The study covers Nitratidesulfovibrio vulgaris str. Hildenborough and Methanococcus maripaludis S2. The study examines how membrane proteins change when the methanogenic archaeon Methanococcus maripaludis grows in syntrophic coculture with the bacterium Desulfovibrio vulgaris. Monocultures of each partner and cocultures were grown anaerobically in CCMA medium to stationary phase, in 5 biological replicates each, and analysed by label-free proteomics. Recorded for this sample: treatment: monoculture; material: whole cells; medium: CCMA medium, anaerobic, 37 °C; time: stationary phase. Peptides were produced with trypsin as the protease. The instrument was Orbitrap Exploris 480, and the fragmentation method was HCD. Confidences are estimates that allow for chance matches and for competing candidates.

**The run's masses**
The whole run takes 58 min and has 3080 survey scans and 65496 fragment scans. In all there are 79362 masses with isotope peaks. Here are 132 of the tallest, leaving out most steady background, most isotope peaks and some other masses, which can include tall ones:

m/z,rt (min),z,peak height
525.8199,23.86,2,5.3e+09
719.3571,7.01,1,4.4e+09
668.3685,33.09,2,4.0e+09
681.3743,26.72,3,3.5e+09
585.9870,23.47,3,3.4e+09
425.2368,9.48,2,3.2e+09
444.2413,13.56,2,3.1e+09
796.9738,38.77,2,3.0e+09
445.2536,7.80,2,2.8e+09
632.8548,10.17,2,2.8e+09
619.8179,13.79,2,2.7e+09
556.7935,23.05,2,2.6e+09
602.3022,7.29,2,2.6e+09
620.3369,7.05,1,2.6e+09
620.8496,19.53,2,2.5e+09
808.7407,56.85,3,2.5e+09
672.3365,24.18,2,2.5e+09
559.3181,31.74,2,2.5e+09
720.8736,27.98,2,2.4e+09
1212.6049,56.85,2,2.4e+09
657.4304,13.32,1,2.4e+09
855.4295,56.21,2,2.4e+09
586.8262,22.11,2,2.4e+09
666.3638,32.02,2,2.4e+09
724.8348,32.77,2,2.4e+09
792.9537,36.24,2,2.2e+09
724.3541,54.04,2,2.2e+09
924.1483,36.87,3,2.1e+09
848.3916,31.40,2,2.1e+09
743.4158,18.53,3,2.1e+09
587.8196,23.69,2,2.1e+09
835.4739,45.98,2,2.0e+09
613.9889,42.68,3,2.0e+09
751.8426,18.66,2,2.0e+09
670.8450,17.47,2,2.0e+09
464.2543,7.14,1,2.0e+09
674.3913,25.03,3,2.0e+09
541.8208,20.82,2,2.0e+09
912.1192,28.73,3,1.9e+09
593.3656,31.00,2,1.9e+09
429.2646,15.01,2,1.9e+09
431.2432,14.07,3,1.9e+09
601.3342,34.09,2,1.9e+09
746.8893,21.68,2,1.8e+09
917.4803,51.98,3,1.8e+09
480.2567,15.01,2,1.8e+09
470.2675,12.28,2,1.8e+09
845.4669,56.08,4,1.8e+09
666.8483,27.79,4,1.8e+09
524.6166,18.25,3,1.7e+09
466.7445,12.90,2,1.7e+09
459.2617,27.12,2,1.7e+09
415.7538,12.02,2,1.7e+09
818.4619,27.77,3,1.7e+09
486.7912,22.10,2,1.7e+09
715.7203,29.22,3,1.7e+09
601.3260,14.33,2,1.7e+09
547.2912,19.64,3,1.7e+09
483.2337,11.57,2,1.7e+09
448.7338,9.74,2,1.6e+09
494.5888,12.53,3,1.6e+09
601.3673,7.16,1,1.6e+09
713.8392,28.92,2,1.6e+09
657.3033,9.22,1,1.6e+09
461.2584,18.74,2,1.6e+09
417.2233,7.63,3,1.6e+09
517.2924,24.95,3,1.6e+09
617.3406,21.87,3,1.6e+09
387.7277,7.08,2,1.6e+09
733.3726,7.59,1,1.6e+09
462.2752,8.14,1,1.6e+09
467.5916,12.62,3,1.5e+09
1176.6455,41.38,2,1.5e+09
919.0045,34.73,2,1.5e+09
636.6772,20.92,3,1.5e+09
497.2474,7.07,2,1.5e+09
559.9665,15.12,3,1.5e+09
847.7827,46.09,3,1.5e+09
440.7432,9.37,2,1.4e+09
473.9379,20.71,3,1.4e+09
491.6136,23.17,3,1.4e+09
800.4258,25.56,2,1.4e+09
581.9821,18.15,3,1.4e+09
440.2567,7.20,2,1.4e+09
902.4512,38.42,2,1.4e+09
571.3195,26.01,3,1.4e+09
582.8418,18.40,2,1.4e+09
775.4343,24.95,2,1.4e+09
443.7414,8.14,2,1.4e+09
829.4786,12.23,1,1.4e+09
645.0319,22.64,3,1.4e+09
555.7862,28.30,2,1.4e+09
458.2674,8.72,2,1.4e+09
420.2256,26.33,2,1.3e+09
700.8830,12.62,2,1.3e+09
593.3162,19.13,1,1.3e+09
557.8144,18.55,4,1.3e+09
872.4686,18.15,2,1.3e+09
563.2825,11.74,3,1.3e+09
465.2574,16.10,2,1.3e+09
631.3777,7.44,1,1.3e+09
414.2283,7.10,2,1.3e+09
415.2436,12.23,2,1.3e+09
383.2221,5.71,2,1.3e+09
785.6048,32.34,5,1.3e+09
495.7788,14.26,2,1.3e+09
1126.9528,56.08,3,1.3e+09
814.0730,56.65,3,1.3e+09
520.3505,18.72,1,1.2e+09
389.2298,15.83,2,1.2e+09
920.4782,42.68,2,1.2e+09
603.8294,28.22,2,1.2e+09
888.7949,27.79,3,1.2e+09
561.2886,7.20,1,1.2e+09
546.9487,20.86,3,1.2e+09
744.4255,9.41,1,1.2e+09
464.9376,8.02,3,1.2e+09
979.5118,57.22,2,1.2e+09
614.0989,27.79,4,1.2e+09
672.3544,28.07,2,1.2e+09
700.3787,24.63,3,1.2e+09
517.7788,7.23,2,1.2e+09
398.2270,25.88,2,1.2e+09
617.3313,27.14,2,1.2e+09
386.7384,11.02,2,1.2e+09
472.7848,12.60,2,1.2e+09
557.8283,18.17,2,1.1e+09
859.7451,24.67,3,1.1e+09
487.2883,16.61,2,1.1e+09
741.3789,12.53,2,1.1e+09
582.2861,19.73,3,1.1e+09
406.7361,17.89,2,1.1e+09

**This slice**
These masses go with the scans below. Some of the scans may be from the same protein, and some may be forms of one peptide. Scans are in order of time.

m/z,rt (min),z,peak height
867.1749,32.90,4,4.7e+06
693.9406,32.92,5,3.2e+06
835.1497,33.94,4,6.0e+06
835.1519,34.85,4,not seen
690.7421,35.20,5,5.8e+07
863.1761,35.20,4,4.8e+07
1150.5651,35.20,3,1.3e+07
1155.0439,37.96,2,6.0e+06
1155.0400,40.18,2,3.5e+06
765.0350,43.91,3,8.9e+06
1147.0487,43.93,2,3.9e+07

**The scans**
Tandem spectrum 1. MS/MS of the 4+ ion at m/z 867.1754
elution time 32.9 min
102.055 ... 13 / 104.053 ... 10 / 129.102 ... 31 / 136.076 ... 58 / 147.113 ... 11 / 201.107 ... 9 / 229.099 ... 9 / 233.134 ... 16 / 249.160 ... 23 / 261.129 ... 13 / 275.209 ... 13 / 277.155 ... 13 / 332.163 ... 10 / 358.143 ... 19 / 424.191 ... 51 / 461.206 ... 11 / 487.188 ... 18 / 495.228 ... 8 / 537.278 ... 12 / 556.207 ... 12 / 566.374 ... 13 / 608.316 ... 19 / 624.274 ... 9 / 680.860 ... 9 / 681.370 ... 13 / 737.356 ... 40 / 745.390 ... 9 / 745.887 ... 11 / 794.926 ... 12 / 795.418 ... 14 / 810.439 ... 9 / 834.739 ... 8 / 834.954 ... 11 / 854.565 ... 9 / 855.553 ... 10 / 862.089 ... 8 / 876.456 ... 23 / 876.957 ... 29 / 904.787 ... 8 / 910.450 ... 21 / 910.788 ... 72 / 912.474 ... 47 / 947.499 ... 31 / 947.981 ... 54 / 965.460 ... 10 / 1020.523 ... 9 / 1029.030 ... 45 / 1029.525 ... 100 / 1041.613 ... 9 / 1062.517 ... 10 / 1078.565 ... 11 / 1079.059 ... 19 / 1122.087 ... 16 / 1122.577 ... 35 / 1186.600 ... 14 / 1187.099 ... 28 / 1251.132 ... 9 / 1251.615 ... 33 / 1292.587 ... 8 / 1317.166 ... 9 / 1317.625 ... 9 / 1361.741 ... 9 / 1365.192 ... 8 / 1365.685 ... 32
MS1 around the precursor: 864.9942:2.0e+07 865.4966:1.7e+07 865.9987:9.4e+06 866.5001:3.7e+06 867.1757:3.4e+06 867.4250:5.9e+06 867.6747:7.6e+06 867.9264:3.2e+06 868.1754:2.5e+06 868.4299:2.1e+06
Labelled peaks: y1 = 147.113, y2 = 275.209, y4 = 566.374, y6 = 810.439, y8 = 1062.517, y11 2+ = 680.860, y12 2+ = 745.390, y13 2+ = 794.926, y14 2+ = 876.456, y16 2+ = 947.499, y17 2+ = 1029.030, y18 2+ = 1078.565, y19 2+ = 1122.087, y20 2+ = 1186.600, y21 2+ = 1251.132, y23 2+ = 1365.192, y23 3+ = 910.450, b2 = 277.155, b3 = 424.191, b4 = 537.278, b5 = 608.316, b6 = 737.356, b8 = 965.460, y1-H2O = 129.102, y17-NH3 2+ = 1020.523, b11-H2O = 1292.587, a2 = 249.160, internal-EPM = 358.143, internal-M[Oxidation]IAE = 461.206, internal-EPME = 487.188, internal-YM[Oxidation]IA = 495.228, imm E = 102.055, imm M = 104.053, imm Y = 136.076, y12 2+ iso1 = 745.887, y14 2+ iso1 = 876.957, y17 2+ iso1 = 1029.525, y18 2+ iso1 = 1079.059, y20 2+ iso1 = 1187.099
Rank 1: LYM[Oxidation]IAEPMEESVYAAYVEGKLHDEDYKKK - almost certain

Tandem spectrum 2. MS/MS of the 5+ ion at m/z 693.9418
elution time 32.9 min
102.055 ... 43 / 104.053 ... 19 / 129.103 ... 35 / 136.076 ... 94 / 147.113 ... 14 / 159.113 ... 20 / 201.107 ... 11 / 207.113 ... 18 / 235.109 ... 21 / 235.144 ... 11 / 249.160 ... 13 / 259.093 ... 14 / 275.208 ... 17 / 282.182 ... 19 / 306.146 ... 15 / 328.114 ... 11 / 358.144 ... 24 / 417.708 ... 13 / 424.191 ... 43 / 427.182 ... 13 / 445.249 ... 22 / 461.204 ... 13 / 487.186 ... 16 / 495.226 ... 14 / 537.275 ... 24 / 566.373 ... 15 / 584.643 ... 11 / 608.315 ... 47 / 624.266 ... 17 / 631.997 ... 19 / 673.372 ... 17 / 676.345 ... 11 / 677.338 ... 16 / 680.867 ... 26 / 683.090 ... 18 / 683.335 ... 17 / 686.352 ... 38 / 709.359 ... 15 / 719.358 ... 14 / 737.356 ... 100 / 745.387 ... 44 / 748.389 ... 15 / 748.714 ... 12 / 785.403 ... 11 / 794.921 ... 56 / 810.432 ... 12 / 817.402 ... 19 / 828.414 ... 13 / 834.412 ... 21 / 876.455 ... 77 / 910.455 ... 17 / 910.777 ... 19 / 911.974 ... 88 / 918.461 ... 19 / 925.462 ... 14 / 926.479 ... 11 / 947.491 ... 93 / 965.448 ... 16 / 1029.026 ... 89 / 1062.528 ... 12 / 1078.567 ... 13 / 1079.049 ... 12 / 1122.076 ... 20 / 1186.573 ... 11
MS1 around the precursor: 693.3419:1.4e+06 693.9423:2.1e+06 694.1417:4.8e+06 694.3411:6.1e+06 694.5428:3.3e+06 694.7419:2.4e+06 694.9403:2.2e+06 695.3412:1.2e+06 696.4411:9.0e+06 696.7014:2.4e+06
The same neutral mass as scan 1, at another charge and at about the same time. Shared peaks include scan 1's y12 2+, y13 2+, y14 2+, y16 2+, y17 2+, y18 2+, y19 2+ and y23 3+.
Labelled peaks: y1 = 147.113, y2 = 275.208, y4 = 566.373, y6 = 810.432, y7 = 925.462, y8 = 1062.528, y11 2+ = 680.867, y12 2+ = 745.387, y13 2+ = 794.921, y14 2+ = 876.455, y14 3+ = 584.643, y15 2+ = 911.974, y16 2+ = 947.491, y16 3+ = 631.997, y17 2+ = 1029.026, y17 3+ = 686.352, y18 2+ = 1078.567, y19 2+ = 1122.076, y19 3+ = 748.389, y23 3+ = 910.455, b3 = 424.191, b4 = 537.275, b5 = 608.315, b6 = 737.356, b7 = 834.412, b8 = 965.448, y1-H2O = 129.103, a2 = 249.160, a6 = 709.359, internal-YA-CO = 207.113, internal-YA = 235.109, internal-EE = 259.093, internal-YAA = 306.146, internal-EPM = 358.144, internal-M[Oxidation]IAE = 461.204, internal-EPME = 487.186, internal-YM[Oxidation]IA = 495.226, imm E = 102.055, imm M = 104.053, imm Y = 136.076
Rank 1: LYM[Oxidation]IAEPMEESVYAAYVEGKLHDEDYKKK - almost certain

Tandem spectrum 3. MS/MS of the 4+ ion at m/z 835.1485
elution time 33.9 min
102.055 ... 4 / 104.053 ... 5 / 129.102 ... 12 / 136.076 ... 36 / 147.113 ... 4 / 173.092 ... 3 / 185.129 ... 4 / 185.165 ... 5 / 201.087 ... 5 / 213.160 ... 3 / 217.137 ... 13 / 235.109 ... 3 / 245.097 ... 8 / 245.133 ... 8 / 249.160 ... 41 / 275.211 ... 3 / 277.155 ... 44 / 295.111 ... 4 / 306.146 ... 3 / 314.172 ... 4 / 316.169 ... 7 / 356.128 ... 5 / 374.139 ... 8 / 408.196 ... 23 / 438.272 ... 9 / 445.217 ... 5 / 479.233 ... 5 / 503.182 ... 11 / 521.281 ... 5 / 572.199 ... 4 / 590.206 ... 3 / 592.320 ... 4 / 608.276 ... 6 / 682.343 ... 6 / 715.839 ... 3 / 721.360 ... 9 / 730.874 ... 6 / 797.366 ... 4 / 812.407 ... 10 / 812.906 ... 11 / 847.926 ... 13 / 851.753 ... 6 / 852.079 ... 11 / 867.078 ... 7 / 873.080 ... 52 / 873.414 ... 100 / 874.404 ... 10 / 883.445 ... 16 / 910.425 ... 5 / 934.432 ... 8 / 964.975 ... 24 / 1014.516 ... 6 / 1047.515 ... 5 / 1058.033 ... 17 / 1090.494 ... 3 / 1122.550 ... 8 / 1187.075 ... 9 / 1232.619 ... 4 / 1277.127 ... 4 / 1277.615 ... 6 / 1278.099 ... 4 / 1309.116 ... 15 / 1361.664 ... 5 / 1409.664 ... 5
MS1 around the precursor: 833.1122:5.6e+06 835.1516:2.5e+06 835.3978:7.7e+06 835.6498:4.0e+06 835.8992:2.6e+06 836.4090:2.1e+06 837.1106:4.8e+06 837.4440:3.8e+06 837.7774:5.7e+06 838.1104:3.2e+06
Compared with scan 1, this peptide measures about 128.11 Da lighter. Shared peaks include scan 1's b2, y1 and y2. Moved by the same mass, divided by the ion's charge: that scan's y4 to 438.272 (y3 here), y6 to 682.343 (y5 here), y13 2+ to 730.874 (y12 2+ here), y14 2+ to 812.407 (y13 2+ here), y16 2+ to 883.445 (y15 2+ here).
Labelled peaks: y1 = 147.113, y2 = 275.211, y3 = 438.272, y5 = 682.343, y6 = 797.366, y7 = 934.432, y8 = 1047.515, y10 = 1232.619, y11 = 1361.664, y12 2+ = 730.874, y13 2+ = 812.407, y14 2+ = 847.926, y15 2+ = 883.445, y16 2+ = 964.975, y17 2+ = 1014.516, y18 2+ = 1058.033, y19 2+ = 1122.550, y20 2+ = 1187.075, y22 2+ = 1309.116, y22 3+ = 873.080, b2 = 277.155, b3 = 408.196, b4 = 521.281, b5 = 592.320, b6 = 721.360, y1-H2O = 129.102, a2 = 249.160, internal-AE-CO = 173.092, internal-IA = 185.129, internal-AE = 201.087, internal-MI-CO = 217.137, internal-YA = 235.109, internal-PM[Oxidation] = 245.097, internal-MI = 245.133, internal-YM = 295.111, internal-YAA = 306.146, internal-IAE = 314.172, internal-MIA = 316.169, internal-EPM[Oxidation]-H2O = 356.128, internal-EPM[Oxidation] = 374.139, internal-YMIA = 479.233, internal-EPM[Oxidation]E = 503.182, imm E = 102.055, imm M = 104.053, imm Y = 136.076, y13 2+ iso1 = 812.906, y22 3+ iso1 = 873.414
Rank 1: LYMIAEPM[Oxidation]EESVYAAYVEGKLHDEDYKK - almost certain

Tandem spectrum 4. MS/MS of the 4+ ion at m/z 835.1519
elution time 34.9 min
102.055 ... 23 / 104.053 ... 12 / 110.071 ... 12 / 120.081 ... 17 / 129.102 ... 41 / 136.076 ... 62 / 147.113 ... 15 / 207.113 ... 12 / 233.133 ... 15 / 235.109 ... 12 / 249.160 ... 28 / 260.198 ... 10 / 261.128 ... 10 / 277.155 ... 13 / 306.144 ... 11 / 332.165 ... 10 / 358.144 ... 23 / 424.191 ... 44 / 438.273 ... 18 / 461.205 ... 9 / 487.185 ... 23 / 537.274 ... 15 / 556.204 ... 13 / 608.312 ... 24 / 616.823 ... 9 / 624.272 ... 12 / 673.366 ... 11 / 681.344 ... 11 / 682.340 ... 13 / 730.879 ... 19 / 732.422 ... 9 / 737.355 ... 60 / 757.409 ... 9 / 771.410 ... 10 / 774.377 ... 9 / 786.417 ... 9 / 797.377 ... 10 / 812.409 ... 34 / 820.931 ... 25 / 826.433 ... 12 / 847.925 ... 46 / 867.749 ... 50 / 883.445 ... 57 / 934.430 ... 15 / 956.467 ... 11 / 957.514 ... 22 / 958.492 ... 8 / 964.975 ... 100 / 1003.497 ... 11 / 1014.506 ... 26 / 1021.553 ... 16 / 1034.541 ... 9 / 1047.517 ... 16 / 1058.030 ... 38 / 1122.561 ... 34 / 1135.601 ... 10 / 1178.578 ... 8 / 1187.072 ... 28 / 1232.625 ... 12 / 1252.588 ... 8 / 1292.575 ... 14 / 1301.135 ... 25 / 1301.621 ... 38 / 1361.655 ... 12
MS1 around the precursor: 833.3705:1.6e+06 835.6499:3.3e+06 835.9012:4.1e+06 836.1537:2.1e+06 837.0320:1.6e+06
Same precursor as scan 3. A modification may sit on another residue here, which would move the fragments between the two sites. Recurring here: that scan's y13 2+, y14 2+, y15 2+, y16 2+, y17 2+, y18 2+, y19 2+ and y20 2+.
Labelled peaks: y1 = 147.113, y3 = 438.273, y5 = 682.340, y6 = 797.377, y7 = 934.430, y8 = 1047.517, y10 = 1232.625, y10 2+ = 616.823, y11 = 1361.655, y11 2+ = 681.344, y12 2+ = 730.879, y13 2+ = 812.409, y14 2+ = 847.925, y15 2+ = 883.445, y16 2+ = 964.975, y17 2+ = 1014.506, y18 2+ = 1058.030, y19 2+ = 1122.561, y20 2+ = 1187.072, y21 2+ = 1252.588, y22 2+ = 1301.135, y22 3+ = 867.749, b2 = 277.155, b3 = 424.191, b4 = 537.274, b5 = 608.312, b6 = 737.355, y1-H2O = 129.102, y16-NH3 2+ = 956.467, b11-H2O = 1292.575, a2 = 249.160, internal-YA-CO = 207.113, internal-M[Oxidation]I-CO = 233.133, internal-YA = 235.109, internal-M[Oxidation]I = 261.128, internal-YAA = 306.144, internal-M[Oxidation]IA = 332.165, internal-EPM = 358.144, internal-M[Oxidation]IAE = 461.205, internal-EPME = 487.185, imm E = 102.055, imm M = 104.053, imm H = 110.071, imm Y = 136.076
Rank 1: LYM[Oxidation]IAEPMEESVYAAYVEGKLHDEDYKK - almost certain

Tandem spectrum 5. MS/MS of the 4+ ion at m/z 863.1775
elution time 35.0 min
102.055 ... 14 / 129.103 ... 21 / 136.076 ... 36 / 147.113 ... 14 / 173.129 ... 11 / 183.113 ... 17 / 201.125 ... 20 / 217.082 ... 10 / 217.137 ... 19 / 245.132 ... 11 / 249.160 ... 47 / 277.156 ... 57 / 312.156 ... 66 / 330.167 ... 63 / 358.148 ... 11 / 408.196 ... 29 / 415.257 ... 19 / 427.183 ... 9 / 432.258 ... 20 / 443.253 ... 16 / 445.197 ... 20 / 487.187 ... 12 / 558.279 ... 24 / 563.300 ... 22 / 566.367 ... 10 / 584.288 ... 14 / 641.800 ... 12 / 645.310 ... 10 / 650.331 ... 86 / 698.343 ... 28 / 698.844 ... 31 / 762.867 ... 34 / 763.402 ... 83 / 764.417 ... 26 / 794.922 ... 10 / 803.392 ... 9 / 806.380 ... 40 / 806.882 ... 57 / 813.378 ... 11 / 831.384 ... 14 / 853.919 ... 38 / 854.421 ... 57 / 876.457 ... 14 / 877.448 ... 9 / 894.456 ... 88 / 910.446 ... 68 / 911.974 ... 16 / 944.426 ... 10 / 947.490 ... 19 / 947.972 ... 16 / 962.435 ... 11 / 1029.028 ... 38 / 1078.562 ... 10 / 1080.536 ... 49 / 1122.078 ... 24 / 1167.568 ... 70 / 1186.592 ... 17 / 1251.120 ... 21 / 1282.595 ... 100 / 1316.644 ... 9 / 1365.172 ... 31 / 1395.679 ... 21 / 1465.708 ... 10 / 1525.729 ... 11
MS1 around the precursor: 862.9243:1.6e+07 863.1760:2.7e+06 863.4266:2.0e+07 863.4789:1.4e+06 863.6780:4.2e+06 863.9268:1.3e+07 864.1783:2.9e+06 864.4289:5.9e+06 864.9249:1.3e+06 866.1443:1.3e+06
Relative to scan 1, the neutral mass is about 15.99 Da lighter. Recurring here: scan 1's y16 2+, y17 2+, y18 2+, y19 2+, y20 2+, y21 2+, y23 2+ and y23 3+. Shifted by that mass: that scan's b3 to 408.196.
Labelled peaks: y1 = 147.113, y4 = 566.367, y13 2+ = 794.922, y14 2+ = 876.457, y15 2+ = 911.974, y16 2+ = 947.490, y17 2+ = 1029.028, y18 2+ = 1078.562, y19 2+ = 1122.078, y20 2+ = 1186.592, y21 2+ = 1251.120, y22 2+ = 1316.644, y23 2+ = 1365.172, y23 3+ = 910.446, b2 = 277.156, b3 = 408.196, y1-H2O = 129.103, a2 = 249.160, internal-EPM = 358.148, internal-EESV = 445.197, internal-EPME = 487.187, imm E = 102.055, imm Y = 136.076
Rank 1: LYMIAEPMEESVYAAYVEGKLHDEDYKKK - almost certain

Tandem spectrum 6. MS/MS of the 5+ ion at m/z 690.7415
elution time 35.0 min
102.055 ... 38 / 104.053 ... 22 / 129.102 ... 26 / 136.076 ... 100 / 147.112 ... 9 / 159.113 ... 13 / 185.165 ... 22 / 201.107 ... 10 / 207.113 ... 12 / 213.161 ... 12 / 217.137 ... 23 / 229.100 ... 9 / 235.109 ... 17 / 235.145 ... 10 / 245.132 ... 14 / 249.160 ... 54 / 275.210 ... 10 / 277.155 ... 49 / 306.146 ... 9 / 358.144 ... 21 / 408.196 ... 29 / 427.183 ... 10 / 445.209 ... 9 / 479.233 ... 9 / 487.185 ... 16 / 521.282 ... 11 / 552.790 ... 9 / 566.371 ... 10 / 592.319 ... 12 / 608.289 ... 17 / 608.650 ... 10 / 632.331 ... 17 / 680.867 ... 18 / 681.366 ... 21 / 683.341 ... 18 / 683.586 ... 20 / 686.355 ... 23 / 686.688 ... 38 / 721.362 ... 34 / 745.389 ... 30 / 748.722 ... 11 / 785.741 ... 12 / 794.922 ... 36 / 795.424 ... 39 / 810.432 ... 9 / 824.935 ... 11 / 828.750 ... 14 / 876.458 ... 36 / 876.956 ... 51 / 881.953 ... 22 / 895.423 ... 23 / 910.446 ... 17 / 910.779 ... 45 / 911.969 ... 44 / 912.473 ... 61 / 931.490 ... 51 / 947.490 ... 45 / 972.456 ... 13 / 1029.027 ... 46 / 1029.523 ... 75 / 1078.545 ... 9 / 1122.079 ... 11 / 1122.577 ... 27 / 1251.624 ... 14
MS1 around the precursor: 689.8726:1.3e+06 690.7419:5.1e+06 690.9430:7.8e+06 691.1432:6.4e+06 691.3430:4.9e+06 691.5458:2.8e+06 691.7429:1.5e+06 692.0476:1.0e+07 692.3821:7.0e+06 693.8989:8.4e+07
Same neutral mass as scan 5, at another charge and at about the same time. Recurring here: scan 5's y13 2+, y14 2+, y15 2+, y16 2+, y17 2+, y18 2+, y19 2+ and y23 3+.
Labelled peaks: y1 = 147.112, y2 = 275.210, y4 = 566.371, y6 = 810.432, y11 2+ = 680.867, y12 2+ = 745.389, y13 2+ = 794.922, y14 2+ = 876.458, y15 2+ = 911.969, y16 2+ = 947.490, y17 2+ = 1029.027, y17 3+ = 686.355, y18 2+ = 1078.545, y19 2+ = 1122.079, y23 3+ = 910.446, b2 = 277.155, b3 = 408.196, b4 = 521.282, b5 = 592.319, b6 = 721.362, y1-H2O = 129.102, a2 = 249.160, internal-PM-CO = 201.107, internal-YA-CO = 207.113, internal-MI-CO = 217.137, internal-PM = 229.100, internal-YA = 235.109, internal-MI = 245.132, internal-YAA = 306.146, internal-EPM = 358.144, internal-YMIA = 479.233, internal-EPME = 487.185, imm E = 102.055, imm M = 104.053, imm Y = 136.076, y11 2+ iso1 = 681.366, y17 3+ iso1 = 686.688, y13 2+ iso1 = 795.424, y14 2+ iso1 = 876.956, y23 3+ iso1 = 910.779, y15 2+ iso1 = 912.473, y17 2+ iso1 = 1029.523, y19 2+ iso1 = 1122.577
Rank 1: LYMIAEPMEESVYAAYVEGKLHDEDYKKK - almost certain

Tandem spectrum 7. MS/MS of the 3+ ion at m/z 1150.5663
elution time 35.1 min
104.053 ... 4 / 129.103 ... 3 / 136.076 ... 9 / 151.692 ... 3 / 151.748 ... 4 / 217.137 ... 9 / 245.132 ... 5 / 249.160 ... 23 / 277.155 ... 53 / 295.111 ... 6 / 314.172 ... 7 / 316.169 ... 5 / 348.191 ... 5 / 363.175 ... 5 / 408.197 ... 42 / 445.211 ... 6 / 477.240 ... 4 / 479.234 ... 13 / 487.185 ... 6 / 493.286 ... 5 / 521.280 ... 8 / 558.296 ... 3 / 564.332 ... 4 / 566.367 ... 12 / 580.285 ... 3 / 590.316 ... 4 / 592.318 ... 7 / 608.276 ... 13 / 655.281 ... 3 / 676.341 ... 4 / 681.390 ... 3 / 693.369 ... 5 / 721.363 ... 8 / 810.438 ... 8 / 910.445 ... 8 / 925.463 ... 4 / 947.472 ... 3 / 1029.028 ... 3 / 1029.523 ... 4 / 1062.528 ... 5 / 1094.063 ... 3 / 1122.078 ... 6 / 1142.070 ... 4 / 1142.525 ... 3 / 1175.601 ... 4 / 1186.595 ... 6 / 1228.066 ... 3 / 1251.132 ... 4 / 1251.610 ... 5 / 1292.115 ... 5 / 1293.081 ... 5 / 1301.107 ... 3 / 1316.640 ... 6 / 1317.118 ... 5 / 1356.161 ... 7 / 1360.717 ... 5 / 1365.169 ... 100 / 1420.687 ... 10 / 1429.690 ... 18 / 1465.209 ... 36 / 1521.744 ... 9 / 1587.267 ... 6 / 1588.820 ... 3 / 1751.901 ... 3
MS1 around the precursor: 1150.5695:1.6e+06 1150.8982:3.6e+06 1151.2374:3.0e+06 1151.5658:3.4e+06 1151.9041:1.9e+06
Same neutral mass as scan 5, in a different charge state and at about the same time. The peaks in common include that scan's b3, y4, y17 2+, y19 2+, y20 2+, y21 2+, y22 2+ and y23 2+.
Labelled peaks: y4 = 566.367, y5 = 681.390, y6 = 810.438, y7 = 925.463, y8 = 1062.528, y9 = 1175.601, y11 = 1360.717, y13 = 1588.820, y14 = 1751.901, y17 2+ = 1029.028, y19 2+ = 1122.078, y20 2+ = 1186.595, y21 2+ = 1251.132, y22 2+ = 1316.640, y23 2+ = 1365.169, y24 2+ = 1429.690, y25 2+ = 1465.209, y26 2+ = 1521.744, y27 2+ = 1587.267, b2 = 277.155, b3 = 408.197, b4 = 521.280, b5 = 592.318, b6 = 721.363, y1-H2O = 129.103, y23-H2O 2+ = 1356.161, y24-H2O 2+ = 1420.687, a2 = 249.160, a4 = 493.286, a6 = 693.369, internal-MI-CO = 217.137, internal-MI = 245.132, internal-YM = 295.111, internal-IAE = 314.172, internal-MIA = 316.169, internal-MIAE = 445.211, internal-YMIA = 479.234, internal-EPME = 487.185, imm M = 104.053, imm Y = 136.076, y17 2+ iso1 = 1029.523
Rank 1: LYMIAEPMEESVYAAYVEGKLHDEDYKKK - almost certain

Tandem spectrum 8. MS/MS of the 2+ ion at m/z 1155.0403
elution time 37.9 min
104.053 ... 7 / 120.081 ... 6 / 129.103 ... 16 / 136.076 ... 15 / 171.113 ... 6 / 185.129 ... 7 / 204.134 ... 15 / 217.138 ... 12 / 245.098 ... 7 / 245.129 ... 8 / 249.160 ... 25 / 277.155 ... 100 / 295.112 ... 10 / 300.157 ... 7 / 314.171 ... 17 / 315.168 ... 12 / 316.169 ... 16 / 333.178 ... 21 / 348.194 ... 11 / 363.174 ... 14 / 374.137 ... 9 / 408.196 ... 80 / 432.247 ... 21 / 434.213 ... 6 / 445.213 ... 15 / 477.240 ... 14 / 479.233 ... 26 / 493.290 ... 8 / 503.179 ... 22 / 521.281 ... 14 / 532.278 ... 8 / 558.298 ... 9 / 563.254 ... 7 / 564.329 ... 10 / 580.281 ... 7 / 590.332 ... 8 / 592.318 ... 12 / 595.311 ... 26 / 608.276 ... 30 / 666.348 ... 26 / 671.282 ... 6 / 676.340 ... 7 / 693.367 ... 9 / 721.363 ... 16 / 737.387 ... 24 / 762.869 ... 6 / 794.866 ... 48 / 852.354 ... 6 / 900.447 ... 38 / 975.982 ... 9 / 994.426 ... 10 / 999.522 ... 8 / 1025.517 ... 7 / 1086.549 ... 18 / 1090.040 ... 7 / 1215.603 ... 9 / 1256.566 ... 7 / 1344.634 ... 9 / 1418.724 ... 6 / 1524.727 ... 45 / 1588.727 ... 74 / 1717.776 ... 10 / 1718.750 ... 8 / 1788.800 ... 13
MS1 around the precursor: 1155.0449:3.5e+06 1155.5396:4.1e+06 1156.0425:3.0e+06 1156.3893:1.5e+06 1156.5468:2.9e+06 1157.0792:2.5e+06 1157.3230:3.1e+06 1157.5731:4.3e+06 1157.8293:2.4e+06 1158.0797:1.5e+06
Against scan 3, this peptide measures about 1028.50 Da lighter. The peaks in common include scan 3's b2, b3, b4, b5 and b6. Moved by the same mass, divided by the ion's charge: that scan's y22 2+ to 794.866 (y14 2+ here).
Labelled peaks: y2 = 204.134, y3 = 333.178, y4 = 432.247, y5 = 595.311, y6 = 666.348, y7 = 737.387, y8 = 900.447, y9 = 999.522, y10 = 1086.549, y11 = 1215.603, y12 = 1344.634, y14 = 1588.727, y14 2+ = 794.866, y15 = 1717.776, y16 = 1788.800, b2 = 277.155, b3 = 408.196, b4 = 521.281, b5 = 592.318, b6 = 721.363, y1-H2O = 129.103, y3-H2O = 315.168, y14-CH4SO = 1524.727, y14-CH4SO 2+ = 762.869, a2 = 249.160, a6 = 693.367, internal-IA = 185.129, internal-PM[Oxidation] = 245.098, internal-YM = 295.112, internal-IAE = 314.171, internal-MIA = 316.169, internal-EPM[Oxidation] = 374.137, internal-MIAE = 445.213, internal-YMIA = 479.233, internal-EPM[Oxidation]E = 503.179, imm M = 104.053, imm Y = 136.076
Rank 1: LYMIAEPM[Oxidation]EESVYAAYVEGK - almost certain

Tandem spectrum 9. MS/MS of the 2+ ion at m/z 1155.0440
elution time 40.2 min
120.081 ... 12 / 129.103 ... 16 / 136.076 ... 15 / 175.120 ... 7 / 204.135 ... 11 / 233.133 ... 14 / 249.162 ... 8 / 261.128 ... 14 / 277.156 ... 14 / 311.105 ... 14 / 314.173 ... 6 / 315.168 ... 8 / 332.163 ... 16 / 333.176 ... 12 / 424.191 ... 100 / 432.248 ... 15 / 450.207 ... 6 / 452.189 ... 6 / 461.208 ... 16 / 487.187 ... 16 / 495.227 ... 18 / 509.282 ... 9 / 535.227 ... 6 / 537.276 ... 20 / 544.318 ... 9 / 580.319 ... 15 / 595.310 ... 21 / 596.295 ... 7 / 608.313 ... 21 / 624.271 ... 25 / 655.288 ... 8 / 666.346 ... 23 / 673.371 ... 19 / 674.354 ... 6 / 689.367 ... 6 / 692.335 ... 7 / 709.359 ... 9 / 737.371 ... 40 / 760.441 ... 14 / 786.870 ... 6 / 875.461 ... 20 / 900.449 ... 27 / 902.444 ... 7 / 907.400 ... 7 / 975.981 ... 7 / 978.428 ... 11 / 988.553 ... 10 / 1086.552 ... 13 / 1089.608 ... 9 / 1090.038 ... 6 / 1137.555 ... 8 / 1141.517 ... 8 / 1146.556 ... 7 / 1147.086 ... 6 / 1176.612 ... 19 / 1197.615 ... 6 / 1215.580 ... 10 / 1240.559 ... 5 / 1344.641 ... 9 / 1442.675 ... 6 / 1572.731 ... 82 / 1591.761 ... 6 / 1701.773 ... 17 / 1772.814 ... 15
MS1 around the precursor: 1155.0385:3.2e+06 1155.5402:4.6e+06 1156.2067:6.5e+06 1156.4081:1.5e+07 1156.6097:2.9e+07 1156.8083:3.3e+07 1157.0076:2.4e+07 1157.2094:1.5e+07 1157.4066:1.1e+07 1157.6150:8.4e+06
Same precursor as scan 8, but 2 min later. A modification may sit on another residue here, which would move the fragments between the two sites. The peaks in common include that scan's y2, y3, y4, y5, y6, y8, y10 and y12.
Labelled peaks: y2 = 204.135, y3 = 333.176, y4 = 432.248, y5 = 595.310, y6 = 666.346, y8 = 900.449, y10 = 1086.552, y12 = 1344.641, y14 = 1572.731, y14 2+ = 786.870, y15 = 1701.773, y16 = 1772.814, b2 = 277.156, b3 = 424.191, b4 = 537.276, b5 = 608.313, y1-H2O = 129.103, y3-H2O = 315.168, b5-CH4SO = 544.318, a2 = 249.162, a4 = 509.282, a5 = 580.319, internal-M[Oxidation]I-CO = 233.133, internal-M[Oxidation]I = 261.128, internal-YM[Oxidation] = 311.105, internal-IAE = 314.173, internal-M[Oxidation]IA = 332.163, internal-M[Oxidation]IAE = 461.208, internal-EPME = 487.187, internal-YM[Oxidation]IA = 495.227, imm Y = 136.076
Rank 1: LYM[Oxidation]IAEPMEESVYAAYVEGK - almost certain

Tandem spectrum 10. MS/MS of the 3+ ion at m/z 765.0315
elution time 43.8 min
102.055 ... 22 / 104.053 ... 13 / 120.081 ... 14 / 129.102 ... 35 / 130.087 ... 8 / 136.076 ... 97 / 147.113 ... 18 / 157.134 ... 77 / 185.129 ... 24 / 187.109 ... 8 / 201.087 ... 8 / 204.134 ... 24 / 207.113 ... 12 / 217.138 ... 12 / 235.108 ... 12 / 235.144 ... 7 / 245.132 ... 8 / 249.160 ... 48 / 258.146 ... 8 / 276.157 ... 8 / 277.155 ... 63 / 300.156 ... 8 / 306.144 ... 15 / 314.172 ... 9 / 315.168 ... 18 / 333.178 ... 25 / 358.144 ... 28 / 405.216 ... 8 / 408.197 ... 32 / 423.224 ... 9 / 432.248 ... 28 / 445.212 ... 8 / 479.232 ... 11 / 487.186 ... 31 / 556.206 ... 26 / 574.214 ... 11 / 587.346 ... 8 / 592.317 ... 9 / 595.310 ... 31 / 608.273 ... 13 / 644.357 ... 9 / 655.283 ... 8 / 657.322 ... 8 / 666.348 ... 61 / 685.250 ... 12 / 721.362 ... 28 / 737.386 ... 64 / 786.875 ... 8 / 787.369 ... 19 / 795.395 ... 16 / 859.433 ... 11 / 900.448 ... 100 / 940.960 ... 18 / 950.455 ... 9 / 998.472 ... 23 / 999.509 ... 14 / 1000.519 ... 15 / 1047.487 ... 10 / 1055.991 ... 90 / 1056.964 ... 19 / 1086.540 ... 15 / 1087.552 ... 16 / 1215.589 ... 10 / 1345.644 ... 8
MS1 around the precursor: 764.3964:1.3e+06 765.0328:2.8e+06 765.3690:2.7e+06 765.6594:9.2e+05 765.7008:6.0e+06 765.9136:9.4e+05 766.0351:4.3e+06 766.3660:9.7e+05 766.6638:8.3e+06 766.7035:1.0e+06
Against scan 8, the neutral mass is about 15.99 Da lighter. The peaks in common include scan 8's y4, y5, y6, y7, y8, y9, y10 and y11. Shifted by that mass, divided by the ion's charge: that scan's y14 2+ to 786.875.
Labelled peaks: y1 = 147.113, y2 = 204.134, y3 = 333.178, y4 = 432.248, y5 = 595.310, y6 = 666.348, y7 = 737.386, y8 = 900.448, y9 = 999.509, y10 = 1086.540, y11 = 1215.589, y14 2+ = 786.875, b2 = 277.155, b3 = 408.197, b5 = 592.317, b6 = 721.362, y1-H2O = 129.102, y1-NH3 = 130.087, y2-NH3 = 187.109, y3-H2O = 315.168, a2 = 249.160, internal-IA-CO = 157.134, internal-IA = 185.129, internal-AE = 201.087, internal-YA-CO = 207.113, internal-MI-CO = 217.138, internal-YA = 235.108, internal-MI = 245.132, internal-YAA = 306.144, internal-IAE = 314.172, internal-EPM = 358.144, internal-VYAA = 405.216, internal-MIAE = 445.212, internal-YMIA = 479.232, internal-EPME = 487.186, imm E = 102.055, imm M = 104.053, imm Y = 136.076, y9 iso1 = 1000.519, y10 iso1 = 1087.552
Rank 1: LYMIAEPMEESVYAAYVEGK - almost certain

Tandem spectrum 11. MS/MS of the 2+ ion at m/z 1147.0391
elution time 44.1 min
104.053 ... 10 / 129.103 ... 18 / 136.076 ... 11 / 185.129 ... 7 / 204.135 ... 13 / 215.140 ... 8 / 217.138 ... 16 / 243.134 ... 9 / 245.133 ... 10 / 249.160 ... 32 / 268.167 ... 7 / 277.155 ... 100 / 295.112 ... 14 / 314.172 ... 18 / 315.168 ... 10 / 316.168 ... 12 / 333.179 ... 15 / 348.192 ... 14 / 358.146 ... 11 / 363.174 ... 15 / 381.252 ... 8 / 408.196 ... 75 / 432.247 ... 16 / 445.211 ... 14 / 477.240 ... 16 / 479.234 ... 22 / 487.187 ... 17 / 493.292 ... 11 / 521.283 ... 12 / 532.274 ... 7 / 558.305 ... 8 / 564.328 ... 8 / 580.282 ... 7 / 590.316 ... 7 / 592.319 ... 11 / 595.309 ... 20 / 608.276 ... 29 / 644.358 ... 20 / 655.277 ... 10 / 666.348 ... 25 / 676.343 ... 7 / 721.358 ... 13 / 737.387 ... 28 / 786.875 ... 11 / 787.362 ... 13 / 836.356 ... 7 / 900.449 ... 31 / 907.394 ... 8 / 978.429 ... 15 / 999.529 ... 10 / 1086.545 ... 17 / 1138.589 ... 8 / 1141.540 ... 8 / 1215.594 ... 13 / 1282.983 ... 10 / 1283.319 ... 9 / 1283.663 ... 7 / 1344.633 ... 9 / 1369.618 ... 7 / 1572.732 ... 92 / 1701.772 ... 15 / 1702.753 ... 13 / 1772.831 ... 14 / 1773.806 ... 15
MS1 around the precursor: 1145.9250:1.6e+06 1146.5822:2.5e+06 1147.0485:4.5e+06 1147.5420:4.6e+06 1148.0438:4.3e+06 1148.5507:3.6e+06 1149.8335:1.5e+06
Same neutral mass as scan 10, at another charge and at about the same time. The peaks in common include scan 10's y5, y6, y7, y8, y9, y10, y11 and y14 2+.
Labelled peaks: y2 = 204.135, y3 = 333.179, y4 = 432.247, y5 = 595.309, y6 = 666.348, y7 = 737.387, y8 = 900.449, y9 = 999.529, y10 = 1086.545, y11 = 1215.594, y12 = 1344.633, y14 = 1572.732, y14 2+ = 786.875, y15 = 1701.772, b2 = 277.155, b3 = 408.196, b4 = 521.283, b5 = 592.319, b6 = 721.358, y1-H2O = 129.103, y3-H2O = 315.168, a2 = 249.160, internal-IA = 185.129, internal-MI-CO = 217.138, internal-MI = 245.133, internal-YM = 295.112, internal-IAE = 314.172, internal-MIA = 316.168, internal-EPM = 358.146, internal-MIAE = 445.211, internal-YMIA = 479.234, internal-EPME = 487.187, imm M = 104.053, imm Y = 136.076
Rank 1: LYMIAEPMEESVYAAYVEGK - highly likely

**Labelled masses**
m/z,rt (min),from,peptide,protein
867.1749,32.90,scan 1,LYM[Oxidation]IAEPMEESVYAAYVEGKLHDEDYKKK,fusA
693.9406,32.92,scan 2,LYM[Oxidation]IAEPMEESVYAAYVEGKLHDEDYKKK,fusA
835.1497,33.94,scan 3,LYMIAEPM[Oxidation]EESVYAAYVEGKLHDEDYKK,fusA
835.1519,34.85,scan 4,LYM[Oxidation]IAEPMEESVYAAYVEGKLHDEDYKK,fusA
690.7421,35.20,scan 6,LYMIAEPMEESVYAAYVEGKLHDEDYKKK,fusA
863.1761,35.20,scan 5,LYMIAEPMEESVYAAYVEGKLHDEDYKKK,fusA
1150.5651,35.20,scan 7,LYMIAEPMEESVYAAYVEGKLHDEDYKKK,fusA
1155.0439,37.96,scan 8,LYMIAEPM[Oxidation]EESVYAAYVEGK,fusA
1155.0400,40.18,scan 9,LYM[Oxidation]IAEPMEESVYAAYVEGK,fusA
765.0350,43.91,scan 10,LYMIAEPMEESVYAAYVEGK,fusA
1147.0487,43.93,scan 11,LYMIAEPMEESVYAAYVEGK,fusA

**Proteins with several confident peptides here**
- Scans 1, 2, 3, 4, 5, 6, 7, 8, 9, 10 and 11: 3 peptides of Elongation factor 2 (fusA, Q6LXI2). These scans cover residues 491-519 of its 727 residues.